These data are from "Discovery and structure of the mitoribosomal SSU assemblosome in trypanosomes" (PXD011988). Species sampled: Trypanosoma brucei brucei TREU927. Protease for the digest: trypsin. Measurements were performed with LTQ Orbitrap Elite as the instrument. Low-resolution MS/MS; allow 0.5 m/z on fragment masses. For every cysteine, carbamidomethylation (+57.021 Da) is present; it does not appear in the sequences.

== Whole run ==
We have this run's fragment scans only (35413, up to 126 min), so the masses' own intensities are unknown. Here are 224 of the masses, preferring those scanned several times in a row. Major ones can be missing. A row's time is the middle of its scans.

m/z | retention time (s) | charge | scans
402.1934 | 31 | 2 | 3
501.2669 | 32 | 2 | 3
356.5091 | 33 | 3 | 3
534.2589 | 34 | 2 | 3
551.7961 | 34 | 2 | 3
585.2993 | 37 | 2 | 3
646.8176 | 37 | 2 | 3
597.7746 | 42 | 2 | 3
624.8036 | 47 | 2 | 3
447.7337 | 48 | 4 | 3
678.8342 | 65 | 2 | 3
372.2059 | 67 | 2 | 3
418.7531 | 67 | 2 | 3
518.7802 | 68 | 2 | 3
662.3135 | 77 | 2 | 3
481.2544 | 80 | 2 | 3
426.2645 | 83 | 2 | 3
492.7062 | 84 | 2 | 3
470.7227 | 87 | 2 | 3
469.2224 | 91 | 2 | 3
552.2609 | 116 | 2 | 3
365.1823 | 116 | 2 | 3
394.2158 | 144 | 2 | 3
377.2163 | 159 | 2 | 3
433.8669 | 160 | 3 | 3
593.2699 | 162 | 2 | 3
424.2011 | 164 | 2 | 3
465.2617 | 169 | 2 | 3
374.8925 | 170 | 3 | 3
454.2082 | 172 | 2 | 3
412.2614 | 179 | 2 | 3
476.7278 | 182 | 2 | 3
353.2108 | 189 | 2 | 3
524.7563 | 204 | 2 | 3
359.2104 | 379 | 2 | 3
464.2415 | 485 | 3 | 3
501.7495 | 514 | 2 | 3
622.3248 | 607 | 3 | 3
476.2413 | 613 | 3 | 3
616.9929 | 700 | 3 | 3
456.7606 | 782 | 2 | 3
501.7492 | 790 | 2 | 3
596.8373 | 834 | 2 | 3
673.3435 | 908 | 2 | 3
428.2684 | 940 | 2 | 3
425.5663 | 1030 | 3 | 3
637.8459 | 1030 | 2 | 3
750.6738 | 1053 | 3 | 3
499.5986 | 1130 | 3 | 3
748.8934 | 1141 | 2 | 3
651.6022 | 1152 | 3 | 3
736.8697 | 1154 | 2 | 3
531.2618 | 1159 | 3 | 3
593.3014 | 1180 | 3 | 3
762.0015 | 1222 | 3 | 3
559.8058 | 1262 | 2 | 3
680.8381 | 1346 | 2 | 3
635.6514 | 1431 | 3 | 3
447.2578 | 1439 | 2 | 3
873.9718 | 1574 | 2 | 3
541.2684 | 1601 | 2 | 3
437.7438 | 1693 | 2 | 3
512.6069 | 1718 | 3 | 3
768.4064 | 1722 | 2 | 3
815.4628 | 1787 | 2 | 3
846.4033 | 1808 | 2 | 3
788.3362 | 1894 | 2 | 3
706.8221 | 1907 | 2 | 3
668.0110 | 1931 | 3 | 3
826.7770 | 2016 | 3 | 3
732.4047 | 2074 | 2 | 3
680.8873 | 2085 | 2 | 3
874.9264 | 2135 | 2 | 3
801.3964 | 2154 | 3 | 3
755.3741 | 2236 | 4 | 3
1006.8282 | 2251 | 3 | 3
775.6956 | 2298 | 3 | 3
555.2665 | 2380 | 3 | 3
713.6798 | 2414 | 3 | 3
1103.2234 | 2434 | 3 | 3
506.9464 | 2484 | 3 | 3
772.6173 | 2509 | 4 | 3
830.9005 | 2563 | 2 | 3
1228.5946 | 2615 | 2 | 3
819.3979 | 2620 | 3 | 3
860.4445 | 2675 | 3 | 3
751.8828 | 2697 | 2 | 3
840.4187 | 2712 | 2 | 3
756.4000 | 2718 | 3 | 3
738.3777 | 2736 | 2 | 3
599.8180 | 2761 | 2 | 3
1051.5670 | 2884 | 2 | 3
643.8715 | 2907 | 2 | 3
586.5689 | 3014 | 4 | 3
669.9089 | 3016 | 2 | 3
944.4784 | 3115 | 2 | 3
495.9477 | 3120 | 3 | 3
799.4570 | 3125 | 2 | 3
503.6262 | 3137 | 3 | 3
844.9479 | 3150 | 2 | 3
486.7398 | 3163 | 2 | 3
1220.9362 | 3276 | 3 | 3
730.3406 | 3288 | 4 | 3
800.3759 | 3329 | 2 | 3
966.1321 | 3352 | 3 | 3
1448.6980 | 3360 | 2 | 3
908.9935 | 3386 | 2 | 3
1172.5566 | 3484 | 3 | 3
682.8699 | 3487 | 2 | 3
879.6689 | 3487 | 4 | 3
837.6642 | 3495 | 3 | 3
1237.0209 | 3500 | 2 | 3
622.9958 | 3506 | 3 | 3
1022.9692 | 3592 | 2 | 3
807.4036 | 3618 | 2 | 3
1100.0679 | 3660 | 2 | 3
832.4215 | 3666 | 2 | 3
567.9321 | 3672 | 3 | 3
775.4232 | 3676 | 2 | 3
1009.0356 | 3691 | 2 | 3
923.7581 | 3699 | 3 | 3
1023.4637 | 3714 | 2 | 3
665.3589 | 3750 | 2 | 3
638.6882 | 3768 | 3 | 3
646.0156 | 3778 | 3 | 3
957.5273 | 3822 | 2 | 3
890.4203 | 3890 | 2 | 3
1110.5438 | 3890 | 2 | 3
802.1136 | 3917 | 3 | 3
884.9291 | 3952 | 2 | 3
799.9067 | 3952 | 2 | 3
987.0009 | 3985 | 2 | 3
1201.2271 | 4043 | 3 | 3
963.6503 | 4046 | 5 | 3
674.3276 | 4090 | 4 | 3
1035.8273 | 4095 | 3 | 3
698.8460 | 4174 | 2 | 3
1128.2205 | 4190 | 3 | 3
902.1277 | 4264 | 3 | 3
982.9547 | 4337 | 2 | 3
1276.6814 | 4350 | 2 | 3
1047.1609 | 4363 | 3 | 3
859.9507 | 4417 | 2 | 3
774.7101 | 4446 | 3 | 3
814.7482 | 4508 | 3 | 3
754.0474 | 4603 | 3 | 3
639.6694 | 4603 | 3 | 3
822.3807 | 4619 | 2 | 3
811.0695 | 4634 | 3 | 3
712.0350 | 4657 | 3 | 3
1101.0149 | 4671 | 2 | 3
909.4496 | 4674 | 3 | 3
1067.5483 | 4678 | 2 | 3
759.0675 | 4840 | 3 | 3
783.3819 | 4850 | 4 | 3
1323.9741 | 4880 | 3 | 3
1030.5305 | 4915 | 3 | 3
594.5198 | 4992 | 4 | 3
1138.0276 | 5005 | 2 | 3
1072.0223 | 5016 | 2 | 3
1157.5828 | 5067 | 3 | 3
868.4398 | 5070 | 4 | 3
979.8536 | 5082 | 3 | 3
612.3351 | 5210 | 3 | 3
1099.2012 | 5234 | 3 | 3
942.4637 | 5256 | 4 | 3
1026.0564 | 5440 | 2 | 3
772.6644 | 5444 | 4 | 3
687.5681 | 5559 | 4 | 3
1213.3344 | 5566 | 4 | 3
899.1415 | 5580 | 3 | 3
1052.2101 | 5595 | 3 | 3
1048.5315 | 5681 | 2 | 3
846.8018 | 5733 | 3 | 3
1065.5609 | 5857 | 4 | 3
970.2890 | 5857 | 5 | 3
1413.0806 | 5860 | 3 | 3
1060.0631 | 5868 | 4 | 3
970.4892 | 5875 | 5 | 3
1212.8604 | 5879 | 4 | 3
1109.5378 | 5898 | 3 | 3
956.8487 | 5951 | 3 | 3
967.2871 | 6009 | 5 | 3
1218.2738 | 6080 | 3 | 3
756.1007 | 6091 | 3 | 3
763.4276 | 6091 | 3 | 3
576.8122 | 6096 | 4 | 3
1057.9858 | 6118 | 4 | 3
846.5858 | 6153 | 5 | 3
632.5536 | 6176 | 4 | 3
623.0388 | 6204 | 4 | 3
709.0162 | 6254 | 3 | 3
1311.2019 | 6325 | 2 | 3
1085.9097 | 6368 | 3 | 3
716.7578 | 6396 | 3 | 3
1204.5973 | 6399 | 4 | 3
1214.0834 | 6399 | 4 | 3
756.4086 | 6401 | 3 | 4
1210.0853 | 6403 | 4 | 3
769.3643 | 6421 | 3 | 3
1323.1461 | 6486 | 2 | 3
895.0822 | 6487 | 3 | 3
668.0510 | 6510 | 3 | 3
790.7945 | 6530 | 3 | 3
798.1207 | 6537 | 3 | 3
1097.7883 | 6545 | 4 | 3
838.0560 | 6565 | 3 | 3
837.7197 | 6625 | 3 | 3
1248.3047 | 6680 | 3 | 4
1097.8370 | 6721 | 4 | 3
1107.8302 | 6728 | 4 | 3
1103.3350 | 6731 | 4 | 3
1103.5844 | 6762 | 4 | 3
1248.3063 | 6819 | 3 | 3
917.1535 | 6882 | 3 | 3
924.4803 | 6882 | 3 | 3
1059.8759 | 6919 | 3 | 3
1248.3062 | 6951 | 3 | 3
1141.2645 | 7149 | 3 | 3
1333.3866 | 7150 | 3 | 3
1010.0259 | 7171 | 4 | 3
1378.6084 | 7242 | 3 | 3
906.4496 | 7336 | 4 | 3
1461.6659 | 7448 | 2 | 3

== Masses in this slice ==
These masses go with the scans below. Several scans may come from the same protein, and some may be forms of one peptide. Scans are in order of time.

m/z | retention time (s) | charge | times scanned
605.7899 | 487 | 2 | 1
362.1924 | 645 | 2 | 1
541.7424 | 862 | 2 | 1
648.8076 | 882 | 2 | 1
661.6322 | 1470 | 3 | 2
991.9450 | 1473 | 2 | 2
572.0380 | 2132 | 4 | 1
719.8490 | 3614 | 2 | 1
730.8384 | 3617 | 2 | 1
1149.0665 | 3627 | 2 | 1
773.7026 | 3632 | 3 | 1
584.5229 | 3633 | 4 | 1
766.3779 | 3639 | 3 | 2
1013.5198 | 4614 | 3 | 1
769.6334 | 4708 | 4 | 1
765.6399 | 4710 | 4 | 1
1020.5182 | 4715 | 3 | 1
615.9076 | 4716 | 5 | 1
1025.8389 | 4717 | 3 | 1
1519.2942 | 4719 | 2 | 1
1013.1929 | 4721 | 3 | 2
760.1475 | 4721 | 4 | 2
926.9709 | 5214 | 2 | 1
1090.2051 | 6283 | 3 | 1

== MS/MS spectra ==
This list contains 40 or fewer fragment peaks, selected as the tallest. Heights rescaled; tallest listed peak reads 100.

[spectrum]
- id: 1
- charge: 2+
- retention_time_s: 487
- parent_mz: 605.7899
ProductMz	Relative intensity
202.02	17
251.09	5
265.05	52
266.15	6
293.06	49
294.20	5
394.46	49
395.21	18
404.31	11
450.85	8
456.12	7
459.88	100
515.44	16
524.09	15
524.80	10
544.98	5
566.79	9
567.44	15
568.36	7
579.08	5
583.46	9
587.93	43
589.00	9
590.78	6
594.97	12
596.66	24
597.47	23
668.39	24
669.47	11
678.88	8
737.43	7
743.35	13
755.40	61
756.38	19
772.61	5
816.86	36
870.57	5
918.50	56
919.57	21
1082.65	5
Proposed peptide: YEYSTYTRK
Est. probability: 99%
Alternatives: none in contention
From: Large ribosomal subunit protein uL29m (Tb09.160.5240, Q38EM7)
Ion assignments: y3 at 404.31; y4 at 567.44; y5 at 668.39; y6 at 755.40; y7 at 918.50; y7(2+) at 459.88; b2 at 293.06; b3 at 456.12; y6-H2O at 737.43; y7-H2O(2+) at 450.85; y8-H2O(2+) at 515.44; a2 at 265.05; precursor-H2O(2+) at 596.66; y4 13C at 568.36; y5 13C at 669.47; y6 13C at 756.38; y7 13C at 919.57

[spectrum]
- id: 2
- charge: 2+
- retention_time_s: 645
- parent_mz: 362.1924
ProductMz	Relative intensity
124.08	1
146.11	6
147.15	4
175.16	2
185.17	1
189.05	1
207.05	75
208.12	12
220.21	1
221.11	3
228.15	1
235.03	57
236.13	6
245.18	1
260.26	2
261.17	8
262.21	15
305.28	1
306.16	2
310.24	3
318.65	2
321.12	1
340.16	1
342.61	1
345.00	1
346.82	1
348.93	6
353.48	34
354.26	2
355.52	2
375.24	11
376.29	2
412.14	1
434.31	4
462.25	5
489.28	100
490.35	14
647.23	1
Proposed peptide: no reliable match

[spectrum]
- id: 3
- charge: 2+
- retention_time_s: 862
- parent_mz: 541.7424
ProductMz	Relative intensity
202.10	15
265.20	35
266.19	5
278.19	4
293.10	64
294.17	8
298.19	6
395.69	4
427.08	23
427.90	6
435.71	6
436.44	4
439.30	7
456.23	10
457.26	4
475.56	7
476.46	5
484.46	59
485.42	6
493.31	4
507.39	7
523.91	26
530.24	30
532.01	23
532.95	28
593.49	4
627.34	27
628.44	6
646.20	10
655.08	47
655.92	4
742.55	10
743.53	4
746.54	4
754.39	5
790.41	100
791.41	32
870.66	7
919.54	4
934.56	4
Compared with scan 1, the neutral mass is about 128.10 Da lighter. The peaks in common include scan 1's b2 and b3. Shifted by that mass, divided by the ion's charge: that scan's y4 to 439.30 (y3 here), y6 to 627.34 (y5 here), y7 to 790.41 (y6 here), y7(2+) to 395.69 (y6(2+) here).
Proposed peptide: YEYSTYTR
Est. probability: 98%
Alternatives: none in contention
From: Large ribosomal subunit protein uL29m (Tb09.160.5240, Q38EM7)
Ion assignments: y3 at 439.30; y5 at 627.34; y6 at 790.41; y6(2+) at 395.69; y7 at 919.54; b2 at 293.10; b3 at 456.23; a2 at 265.20; precursor-H2O(2+) at 532.95; b3 13C at 457.26; y5 13C at 628.44; y6 13C at 791.41

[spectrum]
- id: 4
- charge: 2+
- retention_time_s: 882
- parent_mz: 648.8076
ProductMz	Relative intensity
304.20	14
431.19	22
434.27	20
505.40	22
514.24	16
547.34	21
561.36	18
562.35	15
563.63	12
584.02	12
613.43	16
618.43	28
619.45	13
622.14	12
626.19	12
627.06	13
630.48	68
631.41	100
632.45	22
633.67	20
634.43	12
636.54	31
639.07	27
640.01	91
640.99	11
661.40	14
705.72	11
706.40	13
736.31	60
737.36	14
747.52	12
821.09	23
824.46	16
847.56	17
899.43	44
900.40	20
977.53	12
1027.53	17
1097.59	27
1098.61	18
Proposed peptide: LGVQYSSEEER
Est. probability: 85%
Alternatives: something else, 15%
Ion assignments: y2 at 304.20; y6 at 736.31; y7 at 899.43; y8 at 1027.53; y8(2+) at 514.24; b5 at 561.36; precursor-H2O(2+) at 640.01; y6 13C at 737.36; y7 13C at 900.40

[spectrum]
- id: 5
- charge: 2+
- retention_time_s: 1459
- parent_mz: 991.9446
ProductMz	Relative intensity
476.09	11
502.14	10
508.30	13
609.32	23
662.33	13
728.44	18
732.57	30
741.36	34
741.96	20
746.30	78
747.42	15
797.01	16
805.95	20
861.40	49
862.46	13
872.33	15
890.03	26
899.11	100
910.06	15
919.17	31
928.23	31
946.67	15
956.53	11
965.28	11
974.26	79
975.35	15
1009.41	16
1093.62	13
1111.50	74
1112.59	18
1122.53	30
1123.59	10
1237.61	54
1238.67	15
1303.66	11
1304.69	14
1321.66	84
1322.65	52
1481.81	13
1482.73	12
Proposed peptide: SVWECPIHIDHTCGGSK
Est. probability: 99%
Alternatives: none in contention
From: Large ribosomal subunit protein uL29m (Tb09.160.5240, Q38EM7)
Ion assignments: y5 at 508.30; y6 at 609.32; y7 at 746.30; y8 at 861.40; y9 at 974.26; y10 at 1111.50; y12 at 1321.66; y13 at 1481.81; y14(2+) at 805.95; y15(2+) at 899.11; b4 at 502.14; b5 at 662.33; b7 at 872.33; b8 at 1009.41; b9 at 1122.53; b10 at 1237.61; b16(2+) at 919.17; y9-H2O at 956.53; y12-H2O at 1303.66; y12-NH3 at 1304.69; y14-H2O(2+) at 797.01; y15-H2O(2+) at 890.03; b6-H2O or y13(2+) at 741.36; y7 13C at 747.42; y8 13C at 862.46; y9 13C at 975.35; y10 13C at 1112.59; b9 13C at 1123.59; b10 13C at 1238.67; y12 13C at 1322.65; y13 13C at 1482.73

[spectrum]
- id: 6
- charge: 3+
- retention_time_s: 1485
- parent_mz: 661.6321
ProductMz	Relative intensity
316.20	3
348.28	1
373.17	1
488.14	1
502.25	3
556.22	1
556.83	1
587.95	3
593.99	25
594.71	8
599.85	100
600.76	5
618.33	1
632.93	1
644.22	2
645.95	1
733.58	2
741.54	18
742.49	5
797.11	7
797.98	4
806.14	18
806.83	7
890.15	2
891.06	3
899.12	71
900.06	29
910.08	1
The same neutral mass as scan 5, at another charge and at about the same time. The peaks in common include scan 5's b4, y14(2+) and y15(2+).
Proposed peptide: SVWECPIHIDHTCGGSK
Est. probability: 90%
Alternatives: none in contention
From: Large ribosomal subunit protein uL29m (Tb09.160.5240, Q38EM7)
Ion assignments: y13(2+) at 741.54; y14(2+) at 806.14; y15(2+) at 899.12; y15(3+) at 599.85; b4 at 502.25; b5-H2O at 644.22; y15-H2O(3+) or y15-NH3(3+) at 593.99

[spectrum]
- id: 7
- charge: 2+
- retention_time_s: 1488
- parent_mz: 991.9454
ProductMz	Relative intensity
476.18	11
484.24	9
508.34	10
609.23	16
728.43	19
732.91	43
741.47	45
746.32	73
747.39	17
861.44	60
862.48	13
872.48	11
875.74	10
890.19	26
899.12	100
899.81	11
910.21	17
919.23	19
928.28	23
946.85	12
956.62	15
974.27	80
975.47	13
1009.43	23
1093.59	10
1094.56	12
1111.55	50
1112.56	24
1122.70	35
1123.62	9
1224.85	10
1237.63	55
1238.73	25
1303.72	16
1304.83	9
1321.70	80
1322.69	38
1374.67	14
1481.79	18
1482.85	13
Same precursor as scan 5 and at about the same time. Recurring here: that scan's y6, y7, y8, y9, y10, y12, y13 and y15(2+).
Proposed peptide: SVWECPIHIDHTCGGSK
Est. probability: 99%
Alternatives: none in contention
From: Large ribosomal subunit protein uL29m (Tb09.160.5240, Q38EM7)
Ion assignments: y5 at 508.34; y6 at 609.23; y7 at 746.32; y8 at 861.44; y9 at 974.27; y10 at 1111.55; y11 at 1224.85; y12 at 1321.70; y13 at 1481.79; y15(2+) at 899.12; b7 at 872.48; b8 at 1009.43; b9 at 1122.70; b10 at 1237.63; b11 at 1374.67; b16(2+) at 919.23; y7-H2O at 728.43; y10-H2O at 1093.59; y12-H2O at 1303.72; b4-H2O at 484.24; y13(2+) or b6-H2O at 741.47; y10-NH3 or a9 at 1094.56; y7 13C at 747.39; y8 13C at 862.48; y10 13C at 1112.56; b9 13C at 1123.62; b10 13C at 1238.73; y12-H2O 13C at 1304.83; y12 13C at 1322.69; y13 13C at 1482.85

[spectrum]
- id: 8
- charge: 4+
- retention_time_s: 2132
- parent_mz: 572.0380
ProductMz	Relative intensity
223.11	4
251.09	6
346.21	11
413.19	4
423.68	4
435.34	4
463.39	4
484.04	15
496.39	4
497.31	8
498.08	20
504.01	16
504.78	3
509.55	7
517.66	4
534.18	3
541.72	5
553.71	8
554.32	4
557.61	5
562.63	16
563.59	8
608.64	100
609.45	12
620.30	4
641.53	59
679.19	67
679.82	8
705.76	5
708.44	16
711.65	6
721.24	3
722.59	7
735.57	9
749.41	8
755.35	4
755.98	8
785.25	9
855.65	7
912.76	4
Proposed peptide: YSLVLSLPHGYSGAGPEHSSAR
Est. probability: 90%
Alternatives: none in contention
From: 2-oxoglutarate dehydrogenase subunit, putative (Tb11.47.0004, Q387A7)
Ion assignments: y15(2+) at 755.35; y15(3+) at 504.01; y18(3+) at 608.64; y19(3+) at 641.53; y21(3+) at 708.44; b2 at 251.09; b4 at 463.39; y15-H2O(3+) at 498.08; b3-H2O at 346.21; a2 at 223.11; y20(3+) or b13-H2O(2+) at 679.19

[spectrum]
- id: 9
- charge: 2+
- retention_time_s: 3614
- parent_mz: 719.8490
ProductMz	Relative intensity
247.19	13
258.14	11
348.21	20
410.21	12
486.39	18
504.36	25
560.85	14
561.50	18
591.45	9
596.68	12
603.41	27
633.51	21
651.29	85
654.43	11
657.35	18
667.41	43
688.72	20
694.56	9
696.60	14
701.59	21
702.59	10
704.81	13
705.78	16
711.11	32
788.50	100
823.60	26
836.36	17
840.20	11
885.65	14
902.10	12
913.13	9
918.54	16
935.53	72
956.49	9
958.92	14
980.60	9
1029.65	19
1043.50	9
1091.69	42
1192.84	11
Proposed peptide: YMDAGIANVGVTDI
Est. probability: 99%
Alternatives: none in contention
From: Large ribosomal subunit protein uL29m (Tb09.160.5240, Q38EM7)
Ion assignments: y2 at 247.19; y3 at 348.21; y5 at 504.36; y6 at 603.41; y8 at 788.50; y11 at 1029.65; b3 at 410.21; b6 at 651.29; b8 at 836.36; b9 at 935.53; b11 at 1091.69; y5-H2O at 486.39; b9-NH3 at 918.54; precursor-H2O(2+) at 711.11

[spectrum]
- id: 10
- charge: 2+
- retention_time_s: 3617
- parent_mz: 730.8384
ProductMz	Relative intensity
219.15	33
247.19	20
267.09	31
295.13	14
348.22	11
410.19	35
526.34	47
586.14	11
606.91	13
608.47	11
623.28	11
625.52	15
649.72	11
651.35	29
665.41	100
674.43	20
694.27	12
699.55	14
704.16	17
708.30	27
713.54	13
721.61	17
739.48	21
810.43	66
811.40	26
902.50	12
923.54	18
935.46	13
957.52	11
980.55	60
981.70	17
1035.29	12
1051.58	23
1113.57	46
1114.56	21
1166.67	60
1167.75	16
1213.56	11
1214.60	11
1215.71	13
Proposed peptide: no confident match

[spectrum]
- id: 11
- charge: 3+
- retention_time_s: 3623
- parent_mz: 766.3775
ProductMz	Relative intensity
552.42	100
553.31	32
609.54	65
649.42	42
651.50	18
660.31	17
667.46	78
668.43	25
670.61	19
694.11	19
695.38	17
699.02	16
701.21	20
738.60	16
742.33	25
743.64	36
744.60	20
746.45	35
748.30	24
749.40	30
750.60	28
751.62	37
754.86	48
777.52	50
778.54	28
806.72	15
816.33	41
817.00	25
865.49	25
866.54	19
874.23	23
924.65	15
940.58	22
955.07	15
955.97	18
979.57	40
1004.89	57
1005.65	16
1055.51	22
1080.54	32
Proposed peptide: HLADIVQYNYTNVVDYVDR
Est. probability: 99%
Alternatives: none in contention
From: Large ribosomal subunit protein uL29m (Tb09.160.5240, Q38EM7)
Ion assignments: y4 at 552.42; y5 at 667.46; y7 at 865.49; y8 at 979.57; b6 at 649.42; b7 at 777.52; b8 at 940.58; b10(2+) at 609.54; b14(2+) at 816.33; b16(2+) at 955.07; b17(2+) at 1004.89; y9 or y18(2+) at 1080.54; y4 13C at 553.31; y5 13C at 668.43; b7 13C at 778.54

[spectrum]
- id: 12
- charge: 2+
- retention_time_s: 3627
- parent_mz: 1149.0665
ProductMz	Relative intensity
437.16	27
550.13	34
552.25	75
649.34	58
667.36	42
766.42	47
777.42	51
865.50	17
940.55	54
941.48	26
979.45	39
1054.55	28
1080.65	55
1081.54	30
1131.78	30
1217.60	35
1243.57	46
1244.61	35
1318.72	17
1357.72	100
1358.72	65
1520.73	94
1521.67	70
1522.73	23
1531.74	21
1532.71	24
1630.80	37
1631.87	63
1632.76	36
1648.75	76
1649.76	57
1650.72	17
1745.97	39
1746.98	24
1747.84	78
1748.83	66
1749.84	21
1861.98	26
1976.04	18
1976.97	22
The same neutral mass as scan 11, at another charge and at about the same time. Shared peaks include that scan's b6, b7, b8, y4, y5, y7 and y8.
Proposed peptide: HLADIVQYNYTNVVDYVDR
Est. probability: 99%
Alternatives: none in contention
From: Large ribosomal subunit protein uL29m (Tb09.160.5240, Q38EM7)
Ion assignments: y4 at 552.25; y5 at 667.36; y6 at 766.42; y7 at 865.50; y8 at 979.45; y10 at 1243.57; y11 at 1357.72; y12 at 1520.73; y13 at 1648.75; y14 at 1747.84; y16 at 1976.04; b4 at 437.16; b6 at 649.34; b7 at 777.42; b8 at 940.55; b9 at 1054.55; b10 at 1217.60; b11 at 1318.72; b13 at 1531.74; b14 at 1630.80; b15 at 1745.97; y9 or y18(2+) at 1080.65; b8 13C at 941.48; y10 13C at 1244.61; y11 13C at 1358.72; y12 13C at 1521.67; b13 13C at 1532.71; y13 13C at 1649.76; b15 13C at 1746.98; y14 13C at 1748.83; y16 13C at 1976.97

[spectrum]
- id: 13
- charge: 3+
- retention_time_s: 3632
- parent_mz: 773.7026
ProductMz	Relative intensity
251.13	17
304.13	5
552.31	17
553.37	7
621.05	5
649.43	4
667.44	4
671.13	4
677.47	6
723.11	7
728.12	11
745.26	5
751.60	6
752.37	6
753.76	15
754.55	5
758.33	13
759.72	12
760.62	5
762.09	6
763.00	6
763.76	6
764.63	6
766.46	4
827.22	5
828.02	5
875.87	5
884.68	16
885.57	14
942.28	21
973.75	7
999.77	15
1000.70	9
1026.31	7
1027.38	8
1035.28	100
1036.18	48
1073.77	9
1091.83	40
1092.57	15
Proposed peptide: no reliable match

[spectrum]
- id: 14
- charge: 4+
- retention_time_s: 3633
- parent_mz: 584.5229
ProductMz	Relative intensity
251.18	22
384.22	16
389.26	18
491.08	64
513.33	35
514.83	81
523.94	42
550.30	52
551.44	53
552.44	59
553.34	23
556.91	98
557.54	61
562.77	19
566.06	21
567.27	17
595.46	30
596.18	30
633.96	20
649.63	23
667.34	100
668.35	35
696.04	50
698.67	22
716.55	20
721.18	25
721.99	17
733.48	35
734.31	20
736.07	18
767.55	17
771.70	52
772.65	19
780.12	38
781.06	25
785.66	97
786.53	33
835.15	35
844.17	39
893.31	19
Proposed peptide: unknown

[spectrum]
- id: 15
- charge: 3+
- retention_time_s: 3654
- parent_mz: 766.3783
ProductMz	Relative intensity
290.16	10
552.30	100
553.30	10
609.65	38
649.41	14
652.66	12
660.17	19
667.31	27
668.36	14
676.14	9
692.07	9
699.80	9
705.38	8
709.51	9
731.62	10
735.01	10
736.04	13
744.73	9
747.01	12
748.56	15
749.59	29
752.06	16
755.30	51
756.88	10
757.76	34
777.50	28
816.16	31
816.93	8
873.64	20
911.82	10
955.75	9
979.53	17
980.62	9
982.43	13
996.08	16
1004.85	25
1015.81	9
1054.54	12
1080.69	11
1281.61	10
Same precursor as scan 11. Recurring here: scan 11's b6, b7, b10(2+), b14(2+), b17(2+), y4, y5 and y8.
Proposed peptide: HLADIVQYNYTNVVDYVDR
Est. probability: 90%
Alternatives: none in contention
From: Large ribosomal subunit protein uL29m (Tb09.160.5240, Q38EM7)
Ion assignments: y2 at 290.16; y4 at 552.30; y5 at 667.31; y8 at 979.53; b6 at 649.41; b7 at 777.50; b9 at 1054.54; b10(2+) at 609.65; b11(2+) at 660.17; b14(2+) at 816.16; b15(2+) at 873.64; b17(2+) at 1004.85; y12-H2O(2+) at 752.06; b13-H2O(2+) or b13-NH3(2+) at 757.76; y18(2+) or y9 at 1080.69; y4 13C at 553.30; y5 13C at 668.36; y8 13C at 980.62

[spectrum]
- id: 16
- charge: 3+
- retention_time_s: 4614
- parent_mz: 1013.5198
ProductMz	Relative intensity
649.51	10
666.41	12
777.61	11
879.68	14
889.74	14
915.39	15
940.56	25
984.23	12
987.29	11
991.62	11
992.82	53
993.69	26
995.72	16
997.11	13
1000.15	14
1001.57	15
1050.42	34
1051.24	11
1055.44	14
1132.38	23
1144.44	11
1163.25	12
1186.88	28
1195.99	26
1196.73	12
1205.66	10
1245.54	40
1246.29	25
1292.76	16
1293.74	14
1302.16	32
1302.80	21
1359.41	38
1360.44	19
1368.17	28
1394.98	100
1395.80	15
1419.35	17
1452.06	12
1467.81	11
Proposed peptide: HLADIVQYN(+0.98)YTNVVDYVDREVLLTGK
Est. probability: 80%
Alternatives: HLADIVQYNYTN(+0.98)VVDYVDREVLLTGK, 10%; something else, 10%
The fragments leave the site open.
From: Large ribosomal subunit protein uL29m (Tb09.160.5240, Q38EM7)
Ion assignments for the leading candidate: y8 at 915.39; y11 at 1292.76; y17(2+) at 992.82; y18(2+) at 1050.42; y23(2+) at 1359.41; y24(2+) at 1394.98; b6 at 649.51; b8 at 940.56; b9 at 1055.44; b23(2+) at 1368.17; y20(2+) or b20-H2O(2+) at 1195.99; y21(2+) or b21-H2O(2+) at 1245.54; y22(2+) or b22-H2O(2+) at 1302.16; y11 13C at 1293.74

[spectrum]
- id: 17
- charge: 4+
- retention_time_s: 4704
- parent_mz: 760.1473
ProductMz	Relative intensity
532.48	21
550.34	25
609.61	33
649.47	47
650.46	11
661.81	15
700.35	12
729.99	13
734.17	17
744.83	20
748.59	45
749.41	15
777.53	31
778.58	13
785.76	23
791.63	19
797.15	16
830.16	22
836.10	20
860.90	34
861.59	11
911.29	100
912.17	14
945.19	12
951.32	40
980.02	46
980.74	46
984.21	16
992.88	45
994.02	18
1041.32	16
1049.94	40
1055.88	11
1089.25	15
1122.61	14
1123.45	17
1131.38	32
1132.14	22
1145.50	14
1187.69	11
Compared with scan 15, the neutral mass is about 740.45 Da heavier. Shared peaks include scan 15's b6, b7 and b10(2+).
Proposed peptide: HLADIVQYNYTNVVDYVDREVLLTGK
Est. probability: 90%
Alternatives: none in contention
From: Large ribosomal subunit protein uL29m (Tb09.160.5240, Q38EM7)
Ion assignments: y15(2+) at 860.90; y16(2+) at 911.29; y17(2+) at 992.88; y18(2+) at 1049.94; y18(3+) at 700.35; y19(2+) at 1131.38; b5 at 550.34; b6 at 649.47; b7 at 777.53; b10(2+) at 609.61; b6 13C at 650.46; b7 13C at 778.58

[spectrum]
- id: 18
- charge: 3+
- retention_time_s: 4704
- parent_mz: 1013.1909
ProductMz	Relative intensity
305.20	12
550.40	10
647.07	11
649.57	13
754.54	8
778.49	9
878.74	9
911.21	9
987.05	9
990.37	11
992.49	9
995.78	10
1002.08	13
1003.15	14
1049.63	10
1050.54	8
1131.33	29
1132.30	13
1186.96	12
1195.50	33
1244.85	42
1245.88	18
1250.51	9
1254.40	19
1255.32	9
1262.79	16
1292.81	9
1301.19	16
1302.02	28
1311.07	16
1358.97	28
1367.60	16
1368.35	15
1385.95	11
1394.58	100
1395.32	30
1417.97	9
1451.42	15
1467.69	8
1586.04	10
Same neutral mass as scan 17, at another charge and at about the same time. Recurring here: that scan's b5, b6, y16(2+), y17(2+) and y18(2+).
Proposed peptide: HLADIVQYNYTNVVDYVDREVLLTGK
Est. probability: 99%
Alternatives: none in contention
From: Large ribosomal subunit protein uL29m (Tb09.160.5240, Q38EM7)
Ion assignments: y3 at 305.20; y11 at 1292.81; y11(2+) at 647.07; y16(2+) at 911.21; y17(2+) at 992.49; y18(2+) at 1049.63; y20(2+) at 1195.50; y21(2+) at 1244.85; y22(2+) at 1301.19; y23(2+) at 1358.97; y24(2+) at 1394.58; b5 at 550.40; b6 at 649.57; b21(2+) at 1254.40; b22(2+) at 1311.07; b23(2+) at 1367.60; b24(2+) at 1417.97; y19(2+) or b19-H2O(2+) at 1131.33

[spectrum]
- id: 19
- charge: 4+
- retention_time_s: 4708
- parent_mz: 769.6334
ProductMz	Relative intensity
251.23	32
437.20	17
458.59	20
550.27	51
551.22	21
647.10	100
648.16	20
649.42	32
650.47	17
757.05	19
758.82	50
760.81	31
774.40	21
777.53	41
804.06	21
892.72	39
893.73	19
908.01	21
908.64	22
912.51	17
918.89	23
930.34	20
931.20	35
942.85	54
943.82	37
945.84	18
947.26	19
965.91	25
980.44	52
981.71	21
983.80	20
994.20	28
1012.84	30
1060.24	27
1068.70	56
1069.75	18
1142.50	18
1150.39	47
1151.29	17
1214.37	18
Proposed peptide: HLADIVQYNYTNVVDYVDREVLLTGK plus a calcium ion in place of two protons (+37.947 Da), site not determined
Est. probability: 40%
Alternatives: something else, 60%
From: Large ribosomal subunit protein uL29m (Tb09.160.5240, Q38EM7), if the peptide is right
Ion assignments: y8(2+) at 458.59; y11(2+) at 647.10; y16(2+) at 930.34; y18(2+) at 1068.70; y19(2+) at 1150.39; y20(2+) at 1214.37; y24(3+) at 942.85; y25(3+) at 980.44; b2 at 251.23; b4 at 437.20; b5 at 550.27; b6 at 649.42; b7 at 777.53; b15(2+) at 892.72; a8 at 912.51; b5 13C at 551.22; b6 13C at 650.47

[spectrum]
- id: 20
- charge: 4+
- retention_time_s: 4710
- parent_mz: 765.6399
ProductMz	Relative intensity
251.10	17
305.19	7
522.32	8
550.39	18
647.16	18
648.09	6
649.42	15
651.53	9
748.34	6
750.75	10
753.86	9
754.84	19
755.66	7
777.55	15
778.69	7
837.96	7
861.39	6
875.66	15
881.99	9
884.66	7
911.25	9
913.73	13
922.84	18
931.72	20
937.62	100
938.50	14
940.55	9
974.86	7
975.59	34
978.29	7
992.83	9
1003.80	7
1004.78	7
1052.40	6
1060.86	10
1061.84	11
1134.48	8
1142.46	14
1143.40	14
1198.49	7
Proposed peptide: unknown

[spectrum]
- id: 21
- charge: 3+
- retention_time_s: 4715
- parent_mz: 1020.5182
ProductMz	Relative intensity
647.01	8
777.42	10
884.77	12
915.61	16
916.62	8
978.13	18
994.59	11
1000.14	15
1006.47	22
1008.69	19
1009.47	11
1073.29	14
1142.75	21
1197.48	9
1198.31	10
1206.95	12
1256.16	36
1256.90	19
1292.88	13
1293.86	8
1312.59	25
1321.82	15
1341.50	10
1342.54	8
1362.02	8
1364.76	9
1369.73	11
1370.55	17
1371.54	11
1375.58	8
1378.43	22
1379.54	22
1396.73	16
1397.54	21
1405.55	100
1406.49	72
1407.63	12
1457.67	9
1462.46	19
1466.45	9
Proposed peptide: HLADIVQYNYTNVVDYVDREVLLTGK with a sodium ion in place of a proton (+21.982 Da) (unlocalised)
Est. probability: 40%
Alternatives: something else, 60%
From: Large ribosomal subunit protein uL29m (Tb09.160.5240, Q38EM7), if the peptide is right
Ion assignments: y8 at 915.61; y11 at 1292.88; y11(2+) at 647.01; y24(2+) at 1405.55; b7 at 777.42; b15(2+) at 884.77; b18(2+) at 1073.29; b22(2+) at 1321.82; b23(2+) at 1378.43; b25(2+) at 1457.67; b17-H2O(2+) at 1006.47; y22(2+) or b22-H2O(2+) at 1312.59; y8 13C at 916.62; y11 13C at 1293.86

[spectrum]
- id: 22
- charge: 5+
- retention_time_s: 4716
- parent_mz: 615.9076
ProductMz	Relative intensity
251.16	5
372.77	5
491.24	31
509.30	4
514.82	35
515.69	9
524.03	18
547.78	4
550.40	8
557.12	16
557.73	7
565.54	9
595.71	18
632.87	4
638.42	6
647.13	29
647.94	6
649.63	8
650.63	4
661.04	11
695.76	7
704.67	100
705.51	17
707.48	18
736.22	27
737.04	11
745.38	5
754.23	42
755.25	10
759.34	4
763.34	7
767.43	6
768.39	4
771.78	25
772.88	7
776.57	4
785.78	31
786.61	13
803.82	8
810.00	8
Proposed peptide: no peptide assigned

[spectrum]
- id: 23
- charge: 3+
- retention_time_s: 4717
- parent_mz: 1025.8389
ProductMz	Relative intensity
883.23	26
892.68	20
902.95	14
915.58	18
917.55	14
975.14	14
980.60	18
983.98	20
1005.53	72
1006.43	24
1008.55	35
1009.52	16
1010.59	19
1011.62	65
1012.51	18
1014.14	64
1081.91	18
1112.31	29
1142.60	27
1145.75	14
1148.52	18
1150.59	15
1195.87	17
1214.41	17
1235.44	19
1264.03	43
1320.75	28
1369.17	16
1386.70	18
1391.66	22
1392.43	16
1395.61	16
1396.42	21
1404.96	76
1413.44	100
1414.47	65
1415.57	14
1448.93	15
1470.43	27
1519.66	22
Proposed peptide: HLADIVQYNYTNVVDYVDREVLLTGK plus a calcium ion in place of two protons (+37.947 Da), site not determined
Est. probability: 40%
Alternatives: something else, 60%
From: Large ribosomal subunit protein uL29m (Tb09.160.5240, Q38EM7), if the peptide is right
Ion assignments: y8 at 915.58; y17(2+) at 1011.62; y24(2+) at 1413.44; b15(2+) at 892.68; y20(2+) or b20-H2O(2+) at 1214.41; y21(2+) or b21-H2O(2+) at 1264.03

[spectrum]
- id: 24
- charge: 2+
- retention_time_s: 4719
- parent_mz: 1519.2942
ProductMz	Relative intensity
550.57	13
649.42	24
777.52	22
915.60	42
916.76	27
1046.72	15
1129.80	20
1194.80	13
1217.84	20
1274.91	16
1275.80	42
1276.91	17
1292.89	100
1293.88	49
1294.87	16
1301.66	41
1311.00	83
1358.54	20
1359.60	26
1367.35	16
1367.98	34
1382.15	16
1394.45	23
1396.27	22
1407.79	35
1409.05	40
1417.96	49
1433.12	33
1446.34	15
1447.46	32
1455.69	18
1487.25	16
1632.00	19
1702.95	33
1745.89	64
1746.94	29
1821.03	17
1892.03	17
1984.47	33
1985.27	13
The same neutral mass as scan 17, at another charge and at about the same time. Shared peaks include scan 17's b5, b6 and b7.
Proposed peptide: HLADIVQYNYTNVVDYVDREVLLTGK
Est. probability: 90%
Alternatives: none in contention
From: Large ribosomal subunit protein uL29m (Tb09.160.5240, Q38EM7)
Ion assignments: y8 at 915.60; y10 at 1129.80; y11 at 1292.89; y12 at 1407.79; y16 at 1821.03; y17 at 1984.47; y24(2+) at 1394.45; b5 at 550.57; b6 at 649.42; b7 at 777.52; b10 at 1217.84; b15 at 1745.89; b22(2+) at 1311.00; b23(2+) at 1367.35; b24(2+) at 1417.96; b25(2+) at 1446.34; y11-H2O at 1274.91; y11-NH3 at 1275.80; b16-NH3 at 1892.03; b11-NH3 or y22(2+) at 1301.66; y8 13C at 916.76; y11-NH3 13C at 1276.91; y11 13C at 1293.88; b15 13C at 1746.94

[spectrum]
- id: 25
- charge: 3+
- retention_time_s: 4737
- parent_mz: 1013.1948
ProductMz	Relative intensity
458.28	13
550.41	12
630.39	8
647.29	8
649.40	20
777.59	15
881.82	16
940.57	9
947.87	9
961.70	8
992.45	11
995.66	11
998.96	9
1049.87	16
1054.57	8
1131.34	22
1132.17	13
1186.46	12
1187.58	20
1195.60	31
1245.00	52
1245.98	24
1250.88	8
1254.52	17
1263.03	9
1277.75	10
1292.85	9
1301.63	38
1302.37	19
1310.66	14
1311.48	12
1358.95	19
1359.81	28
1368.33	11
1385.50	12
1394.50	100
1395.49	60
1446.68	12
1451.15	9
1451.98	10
The same neutral mass as scan 17, at another charge. Recurring here: scan 17's b5, b6, b7, y17(2+) and y18(2+).
Proposed peptide: HLADIVQYNYTNVVDYVDREVLLTGK
Est. probability: 99%
Alternatives: none in contention
From: Large ribosomal subunit protein uL29m (Tb09.160.5240, Q38EM7)
Ion assignments: y6 at 630.39; y8(2+) at 458.28; y11 at 1292.85; y11(2+) at 647.29; y17(2+) at 992.45; y18(2+) at 1049.87; y20(2+) at 1195.60; y21(2+) at 1245.00; y24(2+) at 1394.50; y25(2+) at 1451.15; b5 at 550.41; b6 at 649.40; b7 at 777.59; b8 at 940.57; b9 at 1054.57; b21(2+) at 1254.52; b22(2+) at 1310.66; b25(2+) at 1446.68; y24-H2O(2+) at 1385.50; b17-H2O(2+) at 995.66; y19(2+) or b19-H2O(2+) at 1131.34

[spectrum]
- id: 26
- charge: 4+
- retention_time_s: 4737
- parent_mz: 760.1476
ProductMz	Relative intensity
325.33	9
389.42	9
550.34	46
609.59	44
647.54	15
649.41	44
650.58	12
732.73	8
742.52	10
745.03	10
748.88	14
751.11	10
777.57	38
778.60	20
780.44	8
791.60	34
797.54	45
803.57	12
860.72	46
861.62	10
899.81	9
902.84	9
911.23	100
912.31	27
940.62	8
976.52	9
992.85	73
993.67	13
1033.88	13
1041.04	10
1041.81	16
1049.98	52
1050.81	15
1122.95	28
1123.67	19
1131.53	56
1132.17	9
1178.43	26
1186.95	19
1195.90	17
The same precursor as scan 17. Recurring here: scan 17's b6, b7, b10(2+), y15(2+), y16(2+), y17(2+), y18(2+) and y19(2+).
Proposed peptide: HLADIVQYNYTNVVDYVDREVLLTGK
Est. probability: 90%
Alternatives: none in contention
From: Large ribosomal subunit protein uL29m (Tb09.160.5240, Q38EM7)
Ion assignments: y15(2+) at 860.72; y16(2+) at 911.23; y17(2+) at 992.85; y18(2+) at 1049.98; y19(2+) at 1131.53; b5 at 550.34; b6 at 649.41; b6(2+) at 325.33; b7 at 777.57; b7(2+) at 389.42; b8 at 940.62; b10(2+) at 609.59; y7-NH3 at 742.52; y13-H2O(2+) at 745.03; y14(2+) or b20(3+) at 803.57; b6 13C at 650.58; b7 13C at 778.60

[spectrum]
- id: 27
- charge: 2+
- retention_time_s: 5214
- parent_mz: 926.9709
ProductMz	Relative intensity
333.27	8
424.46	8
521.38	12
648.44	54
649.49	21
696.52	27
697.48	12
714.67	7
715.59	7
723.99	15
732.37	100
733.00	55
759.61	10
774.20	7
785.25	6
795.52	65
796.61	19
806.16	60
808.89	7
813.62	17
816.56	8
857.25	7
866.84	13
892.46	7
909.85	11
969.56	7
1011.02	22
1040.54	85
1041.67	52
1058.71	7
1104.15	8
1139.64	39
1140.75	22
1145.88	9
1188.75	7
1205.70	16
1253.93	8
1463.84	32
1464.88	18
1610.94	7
Proposed peptide: ELFPNLVNMFPFADAK
Est. probability: 90%
Alternatives: none in contention
From: Uncharacterized protein (Tb03.28C22.180, Q57WD5)
Ion assignments: y3 at 333.27; y6 at 648.44; y7 at 795.52; y9 at 1040.54; y10 at 1139.64; y13 at 1463.84; y13(2+) at 732.37; y14 at 1610.94; y14(2+) at 806.16; b7 at 813.62; b9 at 1058.71; b10 at 1205.70; b6-H2O at 696.52; b10-NH3 at 1188.75; y6 13C at 649.49; y7 13C at 796.61; y9 13C at 1041.67; y10 13C at 1140.75; y13 13C at 1464.88

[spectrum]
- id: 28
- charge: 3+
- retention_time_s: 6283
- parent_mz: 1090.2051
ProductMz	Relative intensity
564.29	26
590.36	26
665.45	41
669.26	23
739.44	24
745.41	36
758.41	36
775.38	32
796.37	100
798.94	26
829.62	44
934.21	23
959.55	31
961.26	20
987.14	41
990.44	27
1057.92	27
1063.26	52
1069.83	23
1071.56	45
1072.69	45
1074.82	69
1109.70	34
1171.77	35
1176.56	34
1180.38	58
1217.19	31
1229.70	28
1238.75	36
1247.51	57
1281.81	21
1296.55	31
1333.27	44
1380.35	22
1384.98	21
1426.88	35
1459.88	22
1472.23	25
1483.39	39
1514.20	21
Proposed peptide: EVMETANPPLLTYATQSIGAAEALMTCVSAK picked at isotope +1
Est. probability: 85%
Alternatives: something else, 15%
From: Acyl-coa dehydrogenase, putative (Tb11.01.3640, Q383A3)
Ion assignments: y5 at 564.29; y6 at 665.45; y7 at 796.37; y10 at 1109.70; y24(2+) at 1247.51; b5 at 590.36; b7 at 775.38; b12 at 1296.55; b13 at 1459.88; b23(2+) or y11 at 1180.38

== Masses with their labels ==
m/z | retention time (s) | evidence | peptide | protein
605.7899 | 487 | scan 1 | YEYSTYTRK | Large ribosomal subunit protein uL29m (Q38EM7)
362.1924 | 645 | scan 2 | unknown | -
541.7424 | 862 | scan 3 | YEYSTYTR | Large ribosomal subunit protein uL29m (Q38EM7)
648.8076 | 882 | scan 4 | LGVQYSSEEER | -
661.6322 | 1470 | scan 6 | SVWECPIHIDHTCGGSK | Large ribosomal subunit protein uL29m (Q38EM7)
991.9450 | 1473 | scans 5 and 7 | SVWECPIHIDHTCGGSK | Large ribosomal subunit protein uL29m (Q38EM7)
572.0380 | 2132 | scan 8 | YSLVLSLPHGYSGAGPEHSSAR | 2-oxoglutarate dehydrogenase subunit, putative (Q387A7)
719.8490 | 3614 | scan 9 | YMDAGIANVGVTDI | Large ribosomal subunit protein uL29m (Q38EM7)
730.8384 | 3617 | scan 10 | unknown | -
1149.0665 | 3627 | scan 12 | HLADIVQYNYTNVVDYVDR | Large ribosomal subunit protein uL29m (Q38EM7)
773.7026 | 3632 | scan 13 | unknown | -
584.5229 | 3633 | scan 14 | unknown | -
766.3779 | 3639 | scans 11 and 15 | HLADIVQYNYTNVVDYVDR | Large ribosomal subunit protein uL29m (Q38EM7)
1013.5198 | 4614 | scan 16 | HLADIVQYN(+0.98)YTNVVDYVDREVLLTGK (site uncertain) | Large ribosomal subunit protein uL29m (Q38EM7)
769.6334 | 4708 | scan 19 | HLADIVQYNYTNVVDYVDREVLLTGK with a calcium ion in place of two protons (+37.947 Da) (unlocalised) (only a guess) | Large ribosomal subunit protein uL29m (Q38EM7), if the peptide is right
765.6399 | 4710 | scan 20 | unknown | -
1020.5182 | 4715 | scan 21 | HLADIVQYNYTNVVDYVDREVLLTGK, carrying a sodium ion in place of a proton (+21.982 Da) at an undetermined site (only a guess) | Large ribosomal subunit protein uL29m (Q38EM7), if the peptide is right
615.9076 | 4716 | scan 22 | unknown | -
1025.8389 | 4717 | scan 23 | HLADIVQYNYTNVVDYVDREVLLTGK with a calcium ion in place of two protons (+37.947 Da); the site is not settled (only a guess) | Large ribosomal subunit protein uL29m (Q38EM7), if the peptide is right
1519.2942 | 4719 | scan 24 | HLADIVQYNYTNVVDYVDREVLLTGK | Large ribosomal subunit protein uL29m (Q38EM7)
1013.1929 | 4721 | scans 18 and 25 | HLADIVQYNYTNVVDYVDREVLLTGK | Large ribosomal subunit protein uL29m (Q38EM7)
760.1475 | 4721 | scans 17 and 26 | HLADIVQYNYTNVVDYVDREVLLTGK | Large ribosomal subunit protein uL29m (Q38EM7)
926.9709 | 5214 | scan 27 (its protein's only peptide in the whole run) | ELFPNLVNMFPFADAK | Tb03.28C22.180 (rests on one peptide)
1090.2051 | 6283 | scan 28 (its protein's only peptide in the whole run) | EVMETANPPLLTYATQSIGAAEALMTCVSAK picked at isotope +1 | Acyl-coa dehydrogenase, putative (Q383A3) (rests on one peptide)

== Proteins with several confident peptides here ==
- Scans 1, 3, 5, 6, 7, 9, 11, 12, 15, 16, 17, 18, 24, 25 and 26: 6 peptides of Large ribosomal subunit protein uL29m (Tb09.160.5240, Q38EM7). These scans cover residues 395-446 and 458-471 of its 471 residues. Scans 19, 21 and 23 may belong here too.